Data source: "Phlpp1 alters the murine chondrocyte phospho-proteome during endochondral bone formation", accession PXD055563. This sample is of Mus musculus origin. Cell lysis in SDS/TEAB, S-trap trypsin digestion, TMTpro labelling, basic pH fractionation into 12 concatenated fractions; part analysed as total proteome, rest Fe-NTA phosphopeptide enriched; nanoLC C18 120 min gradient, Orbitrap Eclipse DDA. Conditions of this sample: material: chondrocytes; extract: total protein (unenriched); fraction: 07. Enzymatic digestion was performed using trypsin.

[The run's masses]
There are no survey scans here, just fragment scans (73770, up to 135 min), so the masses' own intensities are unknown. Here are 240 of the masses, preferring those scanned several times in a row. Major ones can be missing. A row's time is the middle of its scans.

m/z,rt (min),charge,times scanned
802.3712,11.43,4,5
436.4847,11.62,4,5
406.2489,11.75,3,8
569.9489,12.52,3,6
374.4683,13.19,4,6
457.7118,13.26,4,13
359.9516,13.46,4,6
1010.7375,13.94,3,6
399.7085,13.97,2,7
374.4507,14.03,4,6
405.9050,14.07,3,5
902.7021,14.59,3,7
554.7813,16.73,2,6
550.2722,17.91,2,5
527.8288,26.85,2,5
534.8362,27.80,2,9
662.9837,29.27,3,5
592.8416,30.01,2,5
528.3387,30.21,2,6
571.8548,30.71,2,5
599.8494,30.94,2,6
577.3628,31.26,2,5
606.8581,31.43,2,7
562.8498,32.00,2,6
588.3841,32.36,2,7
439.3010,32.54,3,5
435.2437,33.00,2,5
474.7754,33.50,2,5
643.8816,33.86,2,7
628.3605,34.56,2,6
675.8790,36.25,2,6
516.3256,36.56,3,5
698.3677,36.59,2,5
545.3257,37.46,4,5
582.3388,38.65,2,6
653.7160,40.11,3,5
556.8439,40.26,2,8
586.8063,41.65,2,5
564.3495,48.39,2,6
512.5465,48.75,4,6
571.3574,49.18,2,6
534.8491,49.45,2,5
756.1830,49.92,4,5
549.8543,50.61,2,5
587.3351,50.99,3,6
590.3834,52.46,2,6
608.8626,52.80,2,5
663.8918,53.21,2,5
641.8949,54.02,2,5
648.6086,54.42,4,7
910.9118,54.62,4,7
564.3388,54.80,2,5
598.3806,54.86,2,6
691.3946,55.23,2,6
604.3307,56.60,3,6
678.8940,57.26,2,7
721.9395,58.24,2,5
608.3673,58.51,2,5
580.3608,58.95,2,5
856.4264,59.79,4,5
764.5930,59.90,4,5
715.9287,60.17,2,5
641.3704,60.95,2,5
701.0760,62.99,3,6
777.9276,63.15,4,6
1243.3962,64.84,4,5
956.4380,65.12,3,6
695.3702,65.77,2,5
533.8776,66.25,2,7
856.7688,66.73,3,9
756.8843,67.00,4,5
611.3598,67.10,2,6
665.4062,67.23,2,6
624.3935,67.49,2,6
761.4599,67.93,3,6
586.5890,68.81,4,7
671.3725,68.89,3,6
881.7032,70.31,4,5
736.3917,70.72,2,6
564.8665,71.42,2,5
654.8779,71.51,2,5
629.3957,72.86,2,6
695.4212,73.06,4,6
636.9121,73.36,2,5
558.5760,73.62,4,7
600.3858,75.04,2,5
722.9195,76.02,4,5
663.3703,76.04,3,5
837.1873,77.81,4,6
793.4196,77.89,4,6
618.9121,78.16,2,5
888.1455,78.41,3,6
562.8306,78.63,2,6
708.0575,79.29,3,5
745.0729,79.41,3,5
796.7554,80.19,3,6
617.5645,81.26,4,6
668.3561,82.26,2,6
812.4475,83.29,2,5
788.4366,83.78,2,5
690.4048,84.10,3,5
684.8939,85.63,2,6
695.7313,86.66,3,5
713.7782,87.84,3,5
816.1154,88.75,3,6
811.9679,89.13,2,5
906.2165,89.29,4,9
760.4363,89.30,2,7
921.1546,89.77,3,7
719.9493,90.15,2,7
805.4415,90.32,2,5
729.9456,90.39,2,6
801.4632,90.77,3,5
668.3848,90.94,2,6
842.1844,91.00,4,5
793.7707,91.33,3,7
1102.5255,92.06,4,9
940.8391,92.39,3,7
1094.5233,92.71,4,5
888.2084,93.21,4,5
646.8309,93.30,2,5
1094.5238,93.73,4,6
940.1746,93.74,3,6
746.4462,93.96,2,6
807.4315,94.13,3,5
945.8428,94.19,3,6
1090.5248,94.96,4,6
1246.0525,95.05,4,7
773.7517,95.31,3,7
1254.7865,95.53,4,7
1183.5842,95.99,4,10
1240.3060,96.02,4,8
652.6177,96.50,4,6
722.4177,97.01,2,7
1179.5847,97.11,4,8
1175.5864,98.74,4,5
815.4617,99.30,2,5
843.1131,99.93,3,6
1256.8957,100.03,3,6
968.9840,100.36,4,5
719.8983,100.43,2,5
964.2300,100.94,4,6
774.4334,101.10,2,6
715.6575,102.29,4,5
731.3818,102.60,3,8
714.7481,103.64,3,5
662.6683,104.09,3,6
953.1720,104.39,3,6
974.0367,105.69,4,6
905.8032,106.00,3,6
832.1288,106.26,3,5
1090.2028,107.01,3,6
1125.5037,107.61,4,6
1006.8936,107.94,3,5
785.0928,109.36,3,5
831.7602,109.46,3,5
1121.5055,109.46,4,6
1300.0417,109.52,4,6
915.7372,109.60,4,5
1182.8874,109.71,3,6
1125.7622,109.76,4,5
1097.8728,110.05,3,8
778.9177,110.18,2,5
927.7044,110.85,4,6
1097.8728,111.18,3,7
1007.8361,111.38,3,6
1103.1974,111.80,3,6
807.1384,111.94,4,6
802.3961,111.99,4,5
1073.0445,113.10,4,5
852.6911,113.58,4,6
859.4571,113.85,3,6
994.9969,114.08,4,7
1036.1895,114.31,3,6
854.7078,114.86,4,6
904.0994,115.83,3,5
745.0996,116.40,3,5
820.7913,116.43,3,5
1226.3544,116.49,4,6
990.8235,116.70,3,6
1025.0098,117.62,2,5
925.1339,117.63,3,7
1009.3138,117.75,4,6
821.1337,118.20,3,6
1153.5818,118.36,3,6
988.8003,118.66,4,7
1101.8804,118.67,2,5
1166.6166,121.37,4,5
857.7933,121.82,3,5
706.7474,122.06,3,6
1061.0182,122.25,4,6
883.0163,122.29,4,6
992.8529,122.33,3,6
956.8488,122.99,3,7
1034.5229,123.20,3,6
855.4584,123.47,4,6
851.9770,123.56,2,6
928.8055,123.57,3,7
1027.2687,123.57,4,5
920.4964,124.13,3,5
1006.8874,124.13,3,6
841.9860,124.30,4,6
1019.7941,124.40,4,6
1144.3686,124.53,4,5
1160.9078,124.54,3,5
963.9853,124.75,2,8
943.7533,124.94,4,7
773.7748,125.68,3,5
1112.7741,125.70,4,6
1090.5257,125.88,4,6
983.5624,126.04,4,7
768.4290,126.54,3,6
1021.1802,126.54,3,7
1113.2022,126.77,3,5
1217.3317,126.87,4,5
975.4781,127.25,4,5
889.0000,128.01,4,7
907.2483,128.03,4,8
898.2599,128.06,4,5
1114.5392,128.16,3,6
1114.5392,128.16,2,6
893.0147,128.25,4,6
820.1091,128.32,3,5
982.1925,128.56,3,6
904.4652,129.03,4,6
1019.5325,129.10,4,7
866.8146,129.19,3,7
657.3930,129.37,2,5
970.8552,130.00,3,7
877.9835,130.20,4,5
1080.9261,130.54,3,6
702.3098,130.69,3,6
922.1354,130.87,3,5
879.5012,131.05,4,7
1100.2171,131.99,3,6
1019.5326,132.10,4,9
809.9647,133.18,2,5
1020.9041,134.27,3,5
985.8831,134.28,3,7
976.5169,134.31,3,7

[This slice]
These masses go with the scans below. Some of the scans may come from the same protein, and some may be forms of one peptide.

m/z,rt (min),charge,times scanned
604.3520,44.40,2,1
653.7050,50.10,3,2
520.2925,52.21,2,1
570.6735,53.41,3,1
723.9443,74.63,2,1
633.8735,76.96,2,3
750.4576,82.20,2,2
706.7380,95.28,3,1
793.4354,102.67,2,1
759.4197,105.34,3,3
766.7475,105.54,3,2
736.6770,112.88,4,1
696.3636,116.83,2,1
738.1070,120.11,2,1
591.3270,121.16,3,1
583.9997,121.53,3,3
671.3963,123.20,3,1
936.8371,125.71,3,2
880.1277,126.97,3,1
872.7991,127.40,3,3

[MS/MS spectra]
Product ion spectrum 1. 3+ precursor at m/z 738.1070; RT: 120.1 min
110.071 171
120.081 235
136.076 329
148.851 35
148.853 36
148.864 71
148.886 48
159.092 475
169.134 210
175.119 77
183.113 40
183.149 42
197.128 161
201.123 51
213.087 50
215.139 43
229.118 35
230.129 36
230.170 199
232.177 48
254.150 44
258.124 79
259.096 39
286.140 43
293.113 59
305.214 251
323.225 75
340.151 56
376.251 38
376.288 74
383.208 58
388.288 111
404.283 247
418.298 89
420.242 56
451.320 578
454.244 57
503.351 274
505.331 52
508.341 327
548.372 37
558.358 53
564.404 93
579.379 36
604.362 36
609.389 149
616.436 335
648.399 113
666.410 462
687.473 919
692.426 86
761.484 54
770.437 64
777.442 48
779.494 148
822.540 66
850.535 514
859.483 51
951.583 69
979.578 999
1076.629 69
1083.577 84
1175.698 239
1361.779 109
Best hit: unidentified

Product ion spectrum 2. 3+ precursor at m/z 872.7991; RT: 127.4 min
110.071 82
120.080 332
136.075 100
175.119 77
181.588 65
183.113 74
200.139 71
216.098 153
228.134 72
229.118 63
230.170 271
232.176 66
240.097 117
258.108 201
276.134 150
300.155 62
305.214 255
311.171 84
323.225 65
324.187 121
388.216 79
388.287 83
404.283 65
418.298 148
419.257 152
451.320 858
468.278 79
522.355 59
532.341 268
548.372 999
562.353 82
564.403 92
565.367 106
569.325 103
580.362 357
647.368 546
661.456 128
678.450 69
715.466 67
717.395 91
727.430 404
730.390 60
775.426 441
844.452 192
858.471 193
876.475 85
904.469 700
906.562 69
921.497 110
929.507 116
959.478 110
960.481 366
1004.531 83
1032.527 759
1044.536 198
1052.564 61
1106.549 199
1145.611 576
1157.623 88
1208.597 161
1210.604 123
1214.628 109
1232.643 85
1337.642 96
Best hit: (tmtpro)-NLDQEQLSQVLDAMFEK(tmtpro), probability 99%
Fragment annotation:
120.080: imm. F
200.139: int QV-CO
216.098: int SQ
228.134: int QV
229.118: int LD
240.097: int QE-H2O
258.108: int QE
300.155: int LDA
305.214: intact tag
419.257: b1
451.320: y1
532.341: b2
562.353: y2-H2O
580.362: y2
647.368: b3
727.430: y3
775.426: b4
858.471: y4
876.475: a5
904.469: b5
929.507: y5
1004.531: a6
1032.527: b6
1044.536: y6
1145.611: b7
1157.623: y7
1214.628: b8-H2O
1232.643: b8
Likely also present: (tmtpro)-YTFQDFTEQFQVLLPK(tmtpro), 3+, precursor 871.48. Ions: y2 548.372, b2 569.325, y3 661.456, b4 844.452, b5 959.478, b6 1106.549

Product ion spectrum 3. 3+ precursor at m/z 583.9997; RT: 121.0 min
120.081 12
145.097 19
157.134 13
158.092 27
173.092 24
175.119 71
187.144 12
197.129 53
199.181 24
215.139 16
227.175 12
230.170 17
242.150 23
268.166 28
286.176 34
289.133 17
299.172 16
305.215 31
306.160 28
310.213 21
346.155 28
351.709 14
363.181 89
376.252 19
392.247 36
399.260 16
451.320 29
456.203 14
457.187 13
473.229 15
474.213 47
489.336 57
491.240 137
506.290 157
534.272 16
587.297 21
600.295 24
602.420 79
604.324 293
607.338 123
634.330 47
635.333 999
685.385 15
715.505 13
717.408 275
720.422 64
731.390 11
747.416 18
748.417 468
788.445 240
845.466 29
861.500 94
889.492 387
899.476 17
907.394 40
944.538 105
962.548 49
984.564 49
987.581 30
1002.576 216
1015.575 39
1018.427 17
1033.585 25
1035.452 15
Best hit: (tmtpro)-SNEILTAIIQGMR, probability 99%
Fragment annotation:
145.097: int TA-CO
158.092: y1-NH3
173.092: int TA
175.119: y1
187.144: int LT-CO
197.129: int LT-H2O
199.181: int IL-CO
215.139: int LT
227.175: int IL
242.150: int IQ
268.166: int LTA-H2O
286.176: int LTA
289.133: y2-NH3
299.172: int IQG
305.215: intact tag
306.160: y2
346.155: y3-NH3
363.181: y3
392.247: b1
399.260: int ILTA
473.229: y4-H2O
474.213: y4-NH3
491.240: y4
506.290: b2
587.297: y5-NH3
604.324: y5
607.338: a3
635.333: b3
717.408: y6
720.422: a4
731.390: b4-NH3
748.417: b4
788.445: y7
861.500: b5
889.492: y8
944.538: b6-H2O
962.548: b6
984.564: y9-H2O
1002.576: y9
1015.575: b7-H2O
1033.585: b7

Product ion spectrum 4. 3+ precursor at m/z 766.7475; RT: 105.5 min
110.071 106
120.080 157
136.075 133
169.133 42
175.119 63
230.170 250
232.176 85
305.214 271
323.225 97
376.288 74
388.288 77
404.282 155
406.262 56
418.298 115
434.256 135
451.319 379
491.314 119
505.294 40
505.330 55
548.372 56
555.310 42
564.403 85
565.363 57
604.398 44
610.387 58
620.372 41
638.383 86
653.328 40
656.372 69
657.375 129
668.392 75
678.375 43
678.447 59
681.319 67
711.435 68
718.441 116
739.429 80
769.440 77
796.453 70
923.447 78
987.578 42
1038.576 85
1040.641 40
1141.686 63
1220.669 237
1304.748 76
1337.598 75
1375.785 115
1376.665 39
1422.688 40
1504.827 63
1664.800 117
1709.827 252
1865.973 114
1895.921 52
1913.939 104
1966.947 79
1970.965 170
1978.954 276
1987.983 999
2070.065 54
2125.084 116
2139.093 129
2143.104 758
Best hit: none found

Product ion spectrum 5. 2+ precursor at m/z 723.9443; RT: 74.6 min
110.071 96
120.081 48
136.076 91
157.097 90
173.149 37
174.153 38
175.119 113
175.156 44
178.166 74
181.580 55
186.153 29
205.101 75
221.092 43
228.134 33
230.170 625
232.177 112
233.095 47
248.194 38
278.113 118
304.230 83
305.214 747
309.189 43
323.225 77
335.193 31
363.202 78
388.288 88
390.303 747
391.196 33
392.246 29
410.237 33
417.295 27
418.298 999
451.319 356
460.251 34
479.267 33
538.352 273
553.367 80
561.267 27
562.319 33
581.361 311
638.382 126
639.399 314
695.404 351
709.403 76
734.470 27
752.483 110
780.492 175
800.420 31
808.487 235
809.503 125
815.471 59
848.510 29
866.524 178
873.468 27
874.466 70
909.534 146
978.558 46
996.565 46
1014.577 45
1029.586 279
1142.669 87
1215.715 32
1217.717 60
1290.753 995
Best hit: (tmtpro)-IYGGLTSK(tmtpro), probability 99%
Fragment annotation:
136.076: imm. Y
221.092: int YG
228.134: int GGL
278.113: int YGG
305.214: intact tag
390.303: a1
391.196: int YGGL
418.298: b1
451.319: y1
538.352: y2
553.367: a2
581.361: b2
638.382: b3
639.399: y3
695.404: b4
734.470: y4-H2O
752.483: y4
780.492: a5
808.487: b5
809.503: y5
848.510: y6-H2O
866.524: y6
909.534: b6
978.558: b7-H2O
996.565: b7
1029.586: y7

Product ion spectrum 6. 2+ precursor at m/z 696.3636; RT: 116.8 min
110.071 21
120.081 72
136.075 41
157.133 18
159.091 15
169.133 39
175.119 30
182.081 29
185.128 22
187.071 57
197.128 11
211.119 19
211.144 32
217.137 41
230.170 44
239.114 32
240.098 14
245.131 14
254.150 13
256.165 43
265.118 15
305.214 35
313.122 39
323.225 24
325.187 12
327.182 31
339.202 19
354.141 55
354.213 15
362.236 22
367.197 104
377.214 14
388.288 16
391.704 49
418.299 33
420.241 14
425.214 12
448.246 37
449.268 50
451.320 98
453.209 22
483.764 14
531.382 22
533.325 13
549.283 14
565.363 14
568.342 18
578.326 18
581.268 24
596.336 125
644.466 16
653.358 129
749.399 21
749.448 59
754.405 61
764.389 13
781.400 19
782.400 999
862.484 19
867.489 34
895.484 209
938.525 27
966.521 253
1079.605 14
Best hit: (tmtpro)-GSFGELALMY, probability 99%
Fragment annotation:
120.081: imm. F
136.075: imm. Y
157.133: int LA-CO
182.081: y1
185.128: int LA
187.071: int GE
217.137: int LM-CO
245.131: int LM
305.214: intact tag
313.122: y2
362.236: b1
449.268: b2
568.342: a3
578.326: b3-H2O
596.336: b3
653.358: b4
754.405: a5
764.389: b5-H2O
782.400: b5
867.489: a6
895.484: b6
938.525: a7
966.521: b7
1079.605: b8

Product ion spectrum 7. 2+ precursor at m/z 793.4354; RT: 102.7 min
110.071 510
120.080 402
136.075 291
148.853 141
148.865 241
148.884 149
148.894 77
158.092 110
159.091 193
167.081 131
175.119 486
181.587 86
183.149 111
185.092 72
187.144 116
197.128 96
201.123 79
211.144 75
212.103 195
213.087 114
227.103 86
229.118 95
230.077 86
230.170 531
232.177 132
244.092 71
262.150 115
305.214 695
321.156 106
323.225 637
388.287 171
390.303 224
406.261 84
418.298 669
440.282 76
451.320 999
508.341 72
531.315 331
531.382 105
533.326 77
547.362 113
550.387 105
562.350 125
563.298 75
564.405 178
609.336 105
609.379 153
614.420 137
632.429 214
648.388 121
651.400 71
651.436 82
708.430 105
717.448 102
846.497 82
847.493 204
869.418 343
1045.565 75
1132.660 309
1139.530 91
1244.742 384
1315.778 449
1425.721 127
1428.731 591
Best hit: no peptide assigned

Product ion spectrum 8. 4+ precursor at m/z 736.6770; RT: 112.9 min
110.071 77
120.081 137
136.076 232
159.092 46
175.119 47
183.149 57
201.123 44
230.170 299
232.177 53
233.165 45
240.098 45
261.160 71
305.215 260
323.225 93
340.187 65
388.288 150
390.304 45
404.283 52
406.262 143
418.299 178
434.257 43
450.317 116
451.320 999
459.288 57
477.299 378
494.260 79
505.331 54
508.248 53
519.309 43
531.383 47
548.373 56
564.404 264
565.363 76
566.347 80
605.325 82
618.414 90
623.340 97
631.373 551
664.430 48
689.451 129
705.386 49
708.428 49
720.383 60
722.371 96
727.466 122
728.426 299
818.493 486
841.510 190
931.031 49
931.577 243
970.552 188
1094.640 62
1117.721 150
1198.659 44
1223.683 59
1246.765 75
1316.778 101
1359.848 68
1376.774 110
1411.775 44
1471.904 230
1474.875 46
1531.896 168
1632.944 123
Best hit: (tmtpro)-TAPGPLELDLTGDLESFK(tmtpro)K(tmtpro), probability 99%
Fragment annotation:
120.081: imm. F
305.215: intact tag
340.187: int PLE
406.262: b1
451.320: y1
459.288: b2-H2O
477.299: b2
494.260: int PGPLE
631.373: b4
728.426: b5
841.510: b6
931.031: y11++
970.552: b7
1117.721: y4
1198.659: b9
1246.765: y5
1359.848: y6
1474.875: y7
1531.896: y8
1632.944: y9

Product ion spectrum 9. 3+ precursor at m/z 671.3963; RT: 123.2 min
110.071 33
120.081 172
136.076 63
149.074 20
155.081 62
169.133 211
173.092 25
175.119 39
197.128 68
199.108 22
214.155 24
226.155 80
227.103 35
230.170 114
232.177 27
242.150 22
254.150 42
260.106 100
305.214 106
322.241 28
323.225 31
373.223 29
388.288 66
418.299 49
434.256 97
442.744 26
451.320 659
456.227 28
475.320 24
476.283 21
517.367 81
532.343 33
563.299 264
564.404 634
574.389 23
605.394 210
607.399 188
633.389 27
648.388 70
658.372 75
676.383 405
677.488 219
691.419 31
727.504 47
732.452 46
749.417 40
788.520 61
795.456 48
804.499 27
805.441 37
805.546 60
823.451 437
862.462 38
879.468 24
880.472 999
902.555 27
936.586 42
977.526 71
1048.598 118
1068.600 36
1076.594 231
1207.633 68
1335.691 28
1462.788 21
Best hit: (tmtpro)-EEIFGPVMQILK(tmtpro), probability 99%
Fragment annotation:
120.081: imm. F
155.081: int GP
169.133: int PV-CO
197.128: int PV
214.155: int QI-CO
242.150: int QI
254.150: int GPV
260.106: int MQ
305.214: intact tag
434.256: b1
451.320: y1
456.227: int PVMQ
563.299: b2
564.404: y2
648.388: a3
658.372: b3-H2O
676.383: b3
677.488: y3
788.520: y4-NH3
795.456: a4
805.441: b4-H2O
805.546: y4
823.451: b4
862.462: b5-H2O
880.472: b5
936.586: y5
977.526: b6
1048.598: a7
1076.594: b7
1207.633: b8
1335.691: b9

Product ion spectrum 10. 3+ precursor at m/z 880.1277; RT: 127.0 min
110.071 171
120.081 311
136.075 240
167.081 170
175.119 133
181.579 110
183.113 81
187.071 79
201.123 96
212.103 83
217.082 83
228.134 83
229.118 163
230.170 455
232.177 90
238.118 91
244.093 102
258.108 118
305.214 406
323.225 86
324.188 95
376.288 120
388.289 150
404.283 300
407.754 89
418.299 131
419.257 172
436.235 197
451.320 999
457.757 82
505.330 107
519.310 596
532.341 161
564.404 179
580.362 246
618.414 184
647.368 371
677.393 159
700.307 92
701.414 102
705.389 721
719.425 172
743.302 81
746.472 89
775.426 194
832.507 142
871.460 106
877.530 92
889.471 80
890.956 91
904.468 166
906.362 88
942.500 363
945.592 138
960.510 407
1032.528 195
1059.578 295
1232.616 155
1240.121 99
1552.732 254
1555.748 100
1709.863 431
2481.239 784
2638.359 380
Relative to scan 2, this peptide measures about 21.99 Da heavier. Shared peaks include scan 2's b1, b2, b3, b4, b5, b6, y1 and y2.
Best hit: (tmtpro)-NLDQEQLSQVLDAMFEK(tmtpro), carrying a sodium ion in place of a proton (+21.982 Da) at an undetermined site, probability 90%
Fragment annotation:
120.081: imm. F
305.214: intact tag
419.257: b1
451.320: y1
532.341: b2
580.362: y2
647.368: b3
775.426: b4
904.468: b5
1032.528: b6
1709.863: b12
2638.359: p

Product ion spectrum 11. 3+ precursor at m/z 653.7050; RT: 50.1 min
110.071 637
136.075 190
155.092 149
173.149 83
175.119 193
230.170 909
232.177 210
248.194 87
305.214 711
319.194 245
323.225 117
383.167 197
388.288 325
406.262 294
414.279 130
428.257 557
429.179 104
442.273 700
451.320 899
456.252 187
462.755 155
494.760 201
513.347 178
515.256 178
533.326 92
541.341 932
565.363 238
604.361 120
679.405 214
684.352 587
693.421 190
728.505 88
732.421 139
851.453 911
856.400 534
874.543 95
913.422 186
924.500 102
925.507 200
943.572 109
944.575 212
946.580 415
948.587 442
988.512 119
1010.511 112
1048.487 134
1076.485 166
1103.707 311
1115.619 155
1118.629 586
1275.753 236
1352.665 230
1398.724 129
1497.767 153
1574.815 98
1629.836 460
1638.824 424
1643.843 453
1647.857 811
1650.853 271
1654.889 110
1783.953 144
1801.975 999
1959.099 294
Best hit: (tmtpro)-TYDGDGYK(tmtpro)K(tmtpro), probability 99%
Fragment annotation:
136.075: imm. Y
305.214: intact tag
406.262: b1
451.320: y1
684.352: b3
856.400: b5
913.422: b6
1048.487: a7
1076.485: b7
1103.707: y4
1275.753: y6
1959.099: p

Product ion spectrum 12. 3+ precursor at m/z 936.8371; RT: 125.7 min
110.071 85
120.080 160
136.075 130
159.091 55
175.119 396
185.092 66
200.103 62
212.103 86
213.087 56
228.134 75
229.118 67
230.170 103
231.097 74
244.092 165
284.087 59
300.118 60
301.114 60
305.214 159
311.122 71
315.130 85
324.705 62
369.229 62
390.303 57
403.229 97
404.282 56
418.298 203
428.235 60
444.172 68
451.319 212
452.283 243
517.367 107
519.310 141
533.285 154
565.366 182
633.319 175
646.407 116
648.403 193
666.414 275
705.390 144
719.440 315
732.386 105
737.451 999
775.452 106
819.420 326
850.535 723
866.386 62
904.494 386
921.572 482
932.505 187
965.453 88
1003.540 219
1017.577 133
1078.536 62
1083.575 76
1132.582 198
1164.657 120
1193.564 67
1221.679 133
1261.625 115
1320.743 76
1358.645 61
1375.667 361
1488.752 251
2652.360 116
Best hit: (tmtpro)-FLTALAQDGVINEEALSVTELDR, probability 99%
Fragment annotation:
120.080: imm. F
175.119: y1
200.103: int AQ
213.087: int TE-H2O
228.134: int IN
229.118: int LD
231.097: int TE
244.092: int QD
301.114: int QDG
305.214: intact tag
315.130: int AQD
403.229: y3
444.172: int NEEA
452.283: b1
565.366: b2
633.319: y5
648.403: b3-H2O
666.414: b3
719.440: b4-H2O
732.386: y6
737.451: b4
819.420: y7
850.535: b5
921.572: b6
932.505: y8
1003.540: y9
1132.582: y10
1164.657: b8
1221.679: b9
1261.625: y11
1320.743: b10
1358.645: y12-NH3
1375.667: y12
1488.752: y13
Likely also present: (tmtpro)-LVEEEIVSPSDLDLVMSDGLGMR, 3+, precursor 936.82. Ions: b2 517.367, y5 533.285, b3 646.407, b4 775.452, y8 866.386, b5 904.494, y9 965.453, b6 1017.577, y10 1078.536, y11 1193.564

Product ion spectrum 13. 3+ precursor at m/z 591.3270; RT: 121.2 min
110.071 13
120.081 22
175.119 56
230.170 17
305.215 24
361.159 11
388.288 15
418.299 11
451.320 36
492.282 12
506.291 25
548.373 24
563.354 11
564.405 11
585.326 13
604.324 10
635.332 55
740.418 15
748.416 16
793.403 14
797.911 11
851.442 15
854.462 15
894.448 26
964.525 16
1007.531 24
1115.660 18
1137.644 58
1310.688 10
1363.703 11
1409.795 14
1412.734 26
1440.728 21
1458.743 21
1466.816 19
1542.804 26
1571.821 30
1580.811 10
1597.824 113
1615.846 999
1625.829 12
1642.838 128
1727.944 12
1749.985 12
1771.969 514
Best hit: no reliable match

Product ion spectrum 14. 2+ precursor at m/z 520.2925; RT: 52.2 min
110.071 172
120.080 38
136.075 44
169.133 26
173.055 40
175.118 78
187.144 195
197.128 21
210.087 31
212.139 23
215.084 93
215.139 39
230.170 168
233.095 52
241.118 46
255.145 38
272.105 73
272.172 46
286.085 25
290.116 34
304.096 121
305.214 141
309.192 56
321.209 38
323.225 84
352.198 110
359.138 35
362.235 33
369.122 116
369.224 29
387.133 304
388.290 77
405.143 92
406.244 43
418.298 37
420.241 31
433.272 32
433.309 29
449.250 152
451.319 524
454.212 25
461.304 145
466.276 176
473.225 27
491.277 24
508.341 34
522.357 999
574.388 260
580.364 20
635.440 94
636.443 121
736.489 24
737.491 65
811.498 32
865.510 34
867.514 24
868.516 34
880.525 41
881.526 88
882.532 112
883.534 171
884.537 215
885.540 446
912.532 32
Best hit: DGMTIAK(tmtpro), probability 98%
Fragment annotation:
173.055: b2
272.105: int GMT-H2O
286.085: b3-H2O
290.116: int GMT
304.096: b3
305.214: intact tag
387.133: b4-H2O
405.143: b4
433.309: y1-H2O
451.319: y1
522.357: y2
635.440: y3
736.489: y4

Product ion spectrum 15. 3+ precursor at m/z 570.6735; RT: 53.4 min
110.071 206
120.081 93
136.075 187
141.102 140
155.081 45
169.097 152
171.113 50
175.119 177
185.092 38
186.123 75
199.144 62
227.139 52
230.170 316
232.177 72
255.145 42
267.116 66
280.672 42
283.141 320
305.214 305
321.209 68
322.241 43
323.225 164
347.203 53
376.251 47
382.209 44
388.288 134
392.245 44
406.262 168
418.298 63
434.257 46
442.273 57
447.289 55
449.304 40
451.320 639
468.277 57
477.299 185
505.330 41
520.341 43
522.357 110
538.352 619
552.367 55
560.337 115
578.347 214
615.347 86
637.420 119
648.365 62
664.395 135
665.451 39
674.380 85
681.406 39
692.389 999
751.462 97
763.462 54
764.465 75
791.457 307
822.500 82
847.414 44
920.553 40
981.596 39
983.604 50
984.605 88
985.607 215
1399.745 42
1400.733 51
Best hit: (tmtpro)-TATNVPANVSK(tmtpro), probability 99%
Fragment annotation:
141.102: int PA-CO
169.097: int PA
283.141: int PAN
305.214: intact tag
382.209: int NVPA
406.262: b1
449.304: a2
451.320: y1
477.299: b2
520.341: y2-H2O
538.352: y2
560.337: b3-H2O
578.347: b3
637.420: y3
664.395: a4
674.380: b4-H2O
692.389: b4
751.462: y4
763.462: a5
791.457: b5
822.500: y5

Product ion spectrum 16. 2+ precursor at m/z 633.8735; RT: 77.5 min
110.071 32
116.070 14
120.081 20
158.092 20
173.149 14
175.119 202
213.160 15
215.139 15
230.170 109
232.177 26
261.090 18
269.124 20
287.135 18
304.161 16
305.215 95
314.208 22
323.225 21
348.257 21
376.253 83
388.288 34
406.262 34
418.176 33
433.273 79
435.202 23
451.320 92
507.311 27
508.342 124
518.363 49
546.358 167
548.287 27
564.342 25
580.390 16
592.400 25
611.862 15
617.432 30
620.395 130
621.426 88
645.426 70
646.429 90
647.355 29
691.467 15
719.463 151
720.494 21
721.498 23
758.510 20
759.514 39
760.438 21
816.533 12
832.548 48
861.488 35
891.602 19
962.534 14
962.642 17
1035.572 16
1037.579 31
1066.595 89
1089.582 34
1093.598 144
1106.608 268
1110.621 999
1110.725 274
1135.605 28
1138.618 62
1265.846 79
Best hit: (tmtpro)-TTLVIMER, probability 99%
Fragment annotation:
158.092: y1-NH3
175.119: y1
287.135: y2-NH3
304.161: y2
305.215: intact tag
406.262: b1
418.176: y3-NH3
435.202: y3
507.311: b2
548.287: y4
592.400: a3
620.395: b3
647.355: y5
691.467: a4
719.463: b4
760.438: y6
832.548: b5
861.488: y7
Likely also present: (tmtpro)-AGLVIGK(tmtpro), 2+, precursor 633.43. Ions: b2 433.273, y1 451.320, y2 508.342, b3 546.358, y3 621.426, b4 645.426, y4 720.494, b5 758.510

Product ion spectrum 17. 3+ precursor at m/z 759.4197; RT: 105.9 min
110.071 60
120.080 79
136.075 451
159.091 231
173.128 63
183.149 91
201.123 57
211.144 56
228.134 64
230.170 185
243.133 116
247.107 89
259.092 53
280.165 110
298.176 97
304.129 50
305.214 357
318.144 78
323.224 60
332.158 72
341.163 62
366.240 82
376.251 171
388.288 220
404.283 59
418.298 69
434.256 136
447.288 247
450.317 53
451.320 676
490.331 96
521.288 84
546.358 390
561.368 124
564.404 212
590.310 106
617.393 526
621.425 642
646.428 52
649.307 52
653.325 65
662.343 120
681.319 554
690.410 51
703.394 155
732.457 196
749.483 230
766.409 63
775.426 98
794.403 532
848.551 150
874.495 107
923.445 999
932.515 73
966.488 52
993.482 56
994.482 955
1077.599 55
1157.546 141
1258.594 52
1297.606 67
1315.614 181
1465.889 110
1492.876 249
Best hit: (tmtpro)-ESC(cam)LEAYTGIVQGLK(tmtpro), probability 99%
Fragment annotation:
136.075: imm. Y
228.134: int VQ
243.133: int LE
305.214: intact tag
434.256: b1
451.320: y1
521.288: b2
564.404: y2
621.425: y3
653.325: a3
681.319: b3
732.457: y4-NH3
749.483: y4
766.409: a4
794.403: b4
848.551: y5
923.445: b5
966.488: a6
994.482: b6
1157.546: b7
1258.594: b8
1297.606: b9-H2O
1315.614: b9

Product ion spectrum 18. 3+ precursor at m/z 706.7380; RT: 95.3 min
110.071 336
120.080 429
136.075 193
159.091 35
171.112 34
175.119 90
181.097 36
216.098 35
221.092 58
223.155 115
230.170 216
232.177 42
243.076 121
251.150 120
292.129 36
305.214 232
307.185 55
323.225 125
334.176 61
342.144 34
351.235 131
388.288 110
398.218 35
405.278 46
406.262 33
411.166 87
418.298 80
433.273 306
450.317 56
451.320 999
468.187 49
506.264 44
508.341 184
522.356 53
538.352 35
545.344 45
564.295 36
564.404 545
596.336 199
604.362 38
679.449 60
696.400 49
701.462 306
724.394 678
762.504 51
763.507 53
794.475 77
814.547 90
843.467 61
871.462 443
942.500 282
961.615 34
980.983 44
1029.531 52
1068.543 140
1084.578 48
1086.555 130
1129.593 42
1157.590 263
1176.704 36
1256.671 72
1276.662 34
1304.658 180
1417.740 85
Best hit: (tmtpro)-QYQFASGAFLHIK(tmtpro), probability 99%
Fragment annotation:
110.071: imm. H
120.080: imm. F
136.075: imm. Y
216.098: int ASG
223.155: int LH-CO
251.150: int LH
292.129: int YQ
305.214: intact tag
351.235: y3++
398.218: int FLH
405.278: a1
433.273: b1
451.320: y1
545.344: y7++
564.404: y2
596.336: b2
696.400: a3
701.462: y3
724.394: b3
814.547: y4
843.467: y12++
871.462: b4
942.500: b5
961.615: y5
1029.531: b6
1068.543: b7-H2O
1086.555: b7
1129.593: a8
1157.590: b8
1176.704: y8
1276.662: a9
1304.658: b9
1417.740: b10

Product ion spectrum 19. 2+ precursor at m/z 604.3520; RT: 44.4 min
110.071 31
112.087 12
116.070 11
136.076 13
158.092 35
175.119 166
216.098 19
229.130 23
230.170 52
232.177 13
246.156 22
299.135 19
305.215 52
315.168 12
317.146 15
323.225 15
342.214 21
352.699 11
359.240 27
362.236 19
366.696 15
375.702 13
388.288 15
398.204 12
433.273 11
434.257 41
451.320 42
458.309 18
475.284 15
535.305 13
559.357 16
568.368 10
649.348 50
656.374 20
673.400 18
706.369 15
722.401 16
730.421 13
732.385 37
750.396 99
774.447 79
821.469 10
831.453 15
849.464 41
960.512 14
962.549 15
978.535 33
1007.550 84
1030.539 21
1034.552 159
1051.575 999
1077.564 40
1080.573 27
Best hit: (tmtpro)-ETNTVLAR, probability 99%
Fragment annotation:
112.087: imm. R-NH3
158.092: y1-NH3
175.119: y1
229.130: y2-NH3
246.156: y2
299.135: int TNT-H2O
305.215: intact tag
315.168: int NTV
317.146: int TNT
342.214: y3-NH3
359.240: y3
434.257: b1
458.309: y4
535.305: b2
559.357: y5
649.348: b3
656.374: y6-NH3
673.400: y6
722.401: a4
732.385: b4-H2O
750.396: b4
774.447: y7
821.469: a5
831.453: b5-H2O
849.464: b5
962.549: b6

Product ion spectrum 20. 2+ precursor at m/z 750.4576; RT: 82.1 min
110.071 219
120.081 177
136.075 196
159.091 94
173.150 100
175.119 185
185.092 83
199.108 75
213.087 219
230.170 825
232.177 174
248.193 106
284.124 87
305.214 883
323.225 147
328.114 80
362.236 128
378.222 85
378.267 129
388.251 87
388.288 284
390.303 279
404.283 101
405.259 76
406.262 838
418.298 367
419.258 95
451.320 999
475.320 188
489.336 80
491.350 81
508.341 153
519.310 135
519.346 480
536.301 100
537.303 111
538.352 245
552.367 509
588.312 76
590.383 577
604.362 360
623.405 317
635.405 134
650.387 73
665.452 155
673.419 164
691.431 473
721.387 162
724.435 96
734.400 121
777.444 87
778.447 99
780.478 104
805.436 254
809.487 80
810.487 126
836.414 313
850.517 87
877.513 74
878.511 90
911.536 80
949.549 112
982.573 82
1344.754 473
Best hit: (tmtpro)-TLATWATK(tmtpro), probability 99%
Fragment annotation:
159.091: imm. W
305.214: intact tag
378.267: a1
406.262: b1
451.320: y1
491.350: a2
519.346: b2
552.367: y2
590.383: b3
623.405: y3
673.419: b4-H2O
691.431: b4
809.487: y4
877.513: b5

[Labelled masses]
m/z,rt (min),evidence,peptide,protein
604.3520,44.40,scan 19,(tmtpro)-ETNTVLAR,Reps1
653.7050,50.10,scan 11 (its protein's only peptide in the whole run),(tmtpro)-TYDGDGYK(tmtpro)K(tmtpro),Nudt3 (rests on one peptide)
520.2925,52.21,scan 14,DGMTIAK(tmtpro),Aldh2
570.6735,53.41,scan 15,(tmtpro)-TATNVPANVSK(tmtpro),Reps1
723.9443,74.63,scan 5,(tmtpro)-IYGGLTSK(tmtpro),Pdcd6ip
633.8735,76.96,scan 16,(tmtpro)-TTLVIMER,Kpnb1
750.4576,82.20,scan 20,(tmtpro)-TLATWATK(tmtpro),Kpnb1
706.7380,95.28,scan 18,(tmtpro)-QYQFASGAFLHIK(tmtpro),Pdcd6ip
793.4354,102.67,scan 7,not assigned,-
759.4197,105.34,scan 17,(tmtpro)-ESC(cam)LEAYTGIVQGLK(tmtpro),Kpnb1
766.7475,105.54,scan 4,not assigned,-
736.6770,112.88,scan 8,(tmtpro)-TAPGPLELDLTGDLESFK(tmtpro)K(tmtpro),Arhgdia
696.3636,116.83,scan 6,(tmtpro)-GSFGELALMY,Prkar2a (or a close relative)
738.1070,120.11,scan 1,not assigned,-
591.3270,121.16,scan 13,not assigned,-
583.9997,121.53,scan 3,(tmtpro)-SNEILTAIIQGMR,Kpnb1
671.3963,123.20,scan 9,(tmtpro)-EEIFGPVMQILK(tmtpro),Aldh2
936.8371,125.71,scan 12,(tmtpro)-FLTALAQDGVINEEALSVTELDR,Pdcd6ip
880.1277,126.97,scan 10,(tmtpro)-NLDQEQLSQVLDAMFEK(tmtpro) + a sodium ion in place of a proton (+21.982 Da) (site open),Prkar2a
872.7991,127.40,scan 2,(tmtpro)-NLDQEQLSQVLDAMFEK(tmtpro),Prkar2a

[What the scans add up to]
- Scans 2, 6 and 10: 2 peptides of cAMP-dependent protein kinase type II-alpha regulatory subunit (Prkar2a, P12367). These scans cover residues 139-155 and 201-210 of its 401 residues. 1 of the peptides could also come from a close relative.
- Scans 3, 16, 17 and 20: 4 peptides of Importin subunit beta-1 (Kpnb1, P70168). These scans cover residues 170-182, 550-557, 763-777 and 860-867 of its 876 residues.
- Scans 5, 12 and 18: 3 peptides of Programmed cell death 6-interacting protein (Pdcd6ip, Q9WU78). These scans cover residues 152-164 and 584-614 of its 869 residues.
- Scans 9 and 14: 2 peptides of Aldehyde dehydrogenase, mitochondrial (Aldh2, P47738). These scans cover residues 410-428 of its 519 residues.
- Scans 15 and 19: 2 peptides of RalBP1-associated Eps domain-containing protein 1 (Reps1, O54916). These scans cover residues 680-690 and 756-763 of its 795 residues.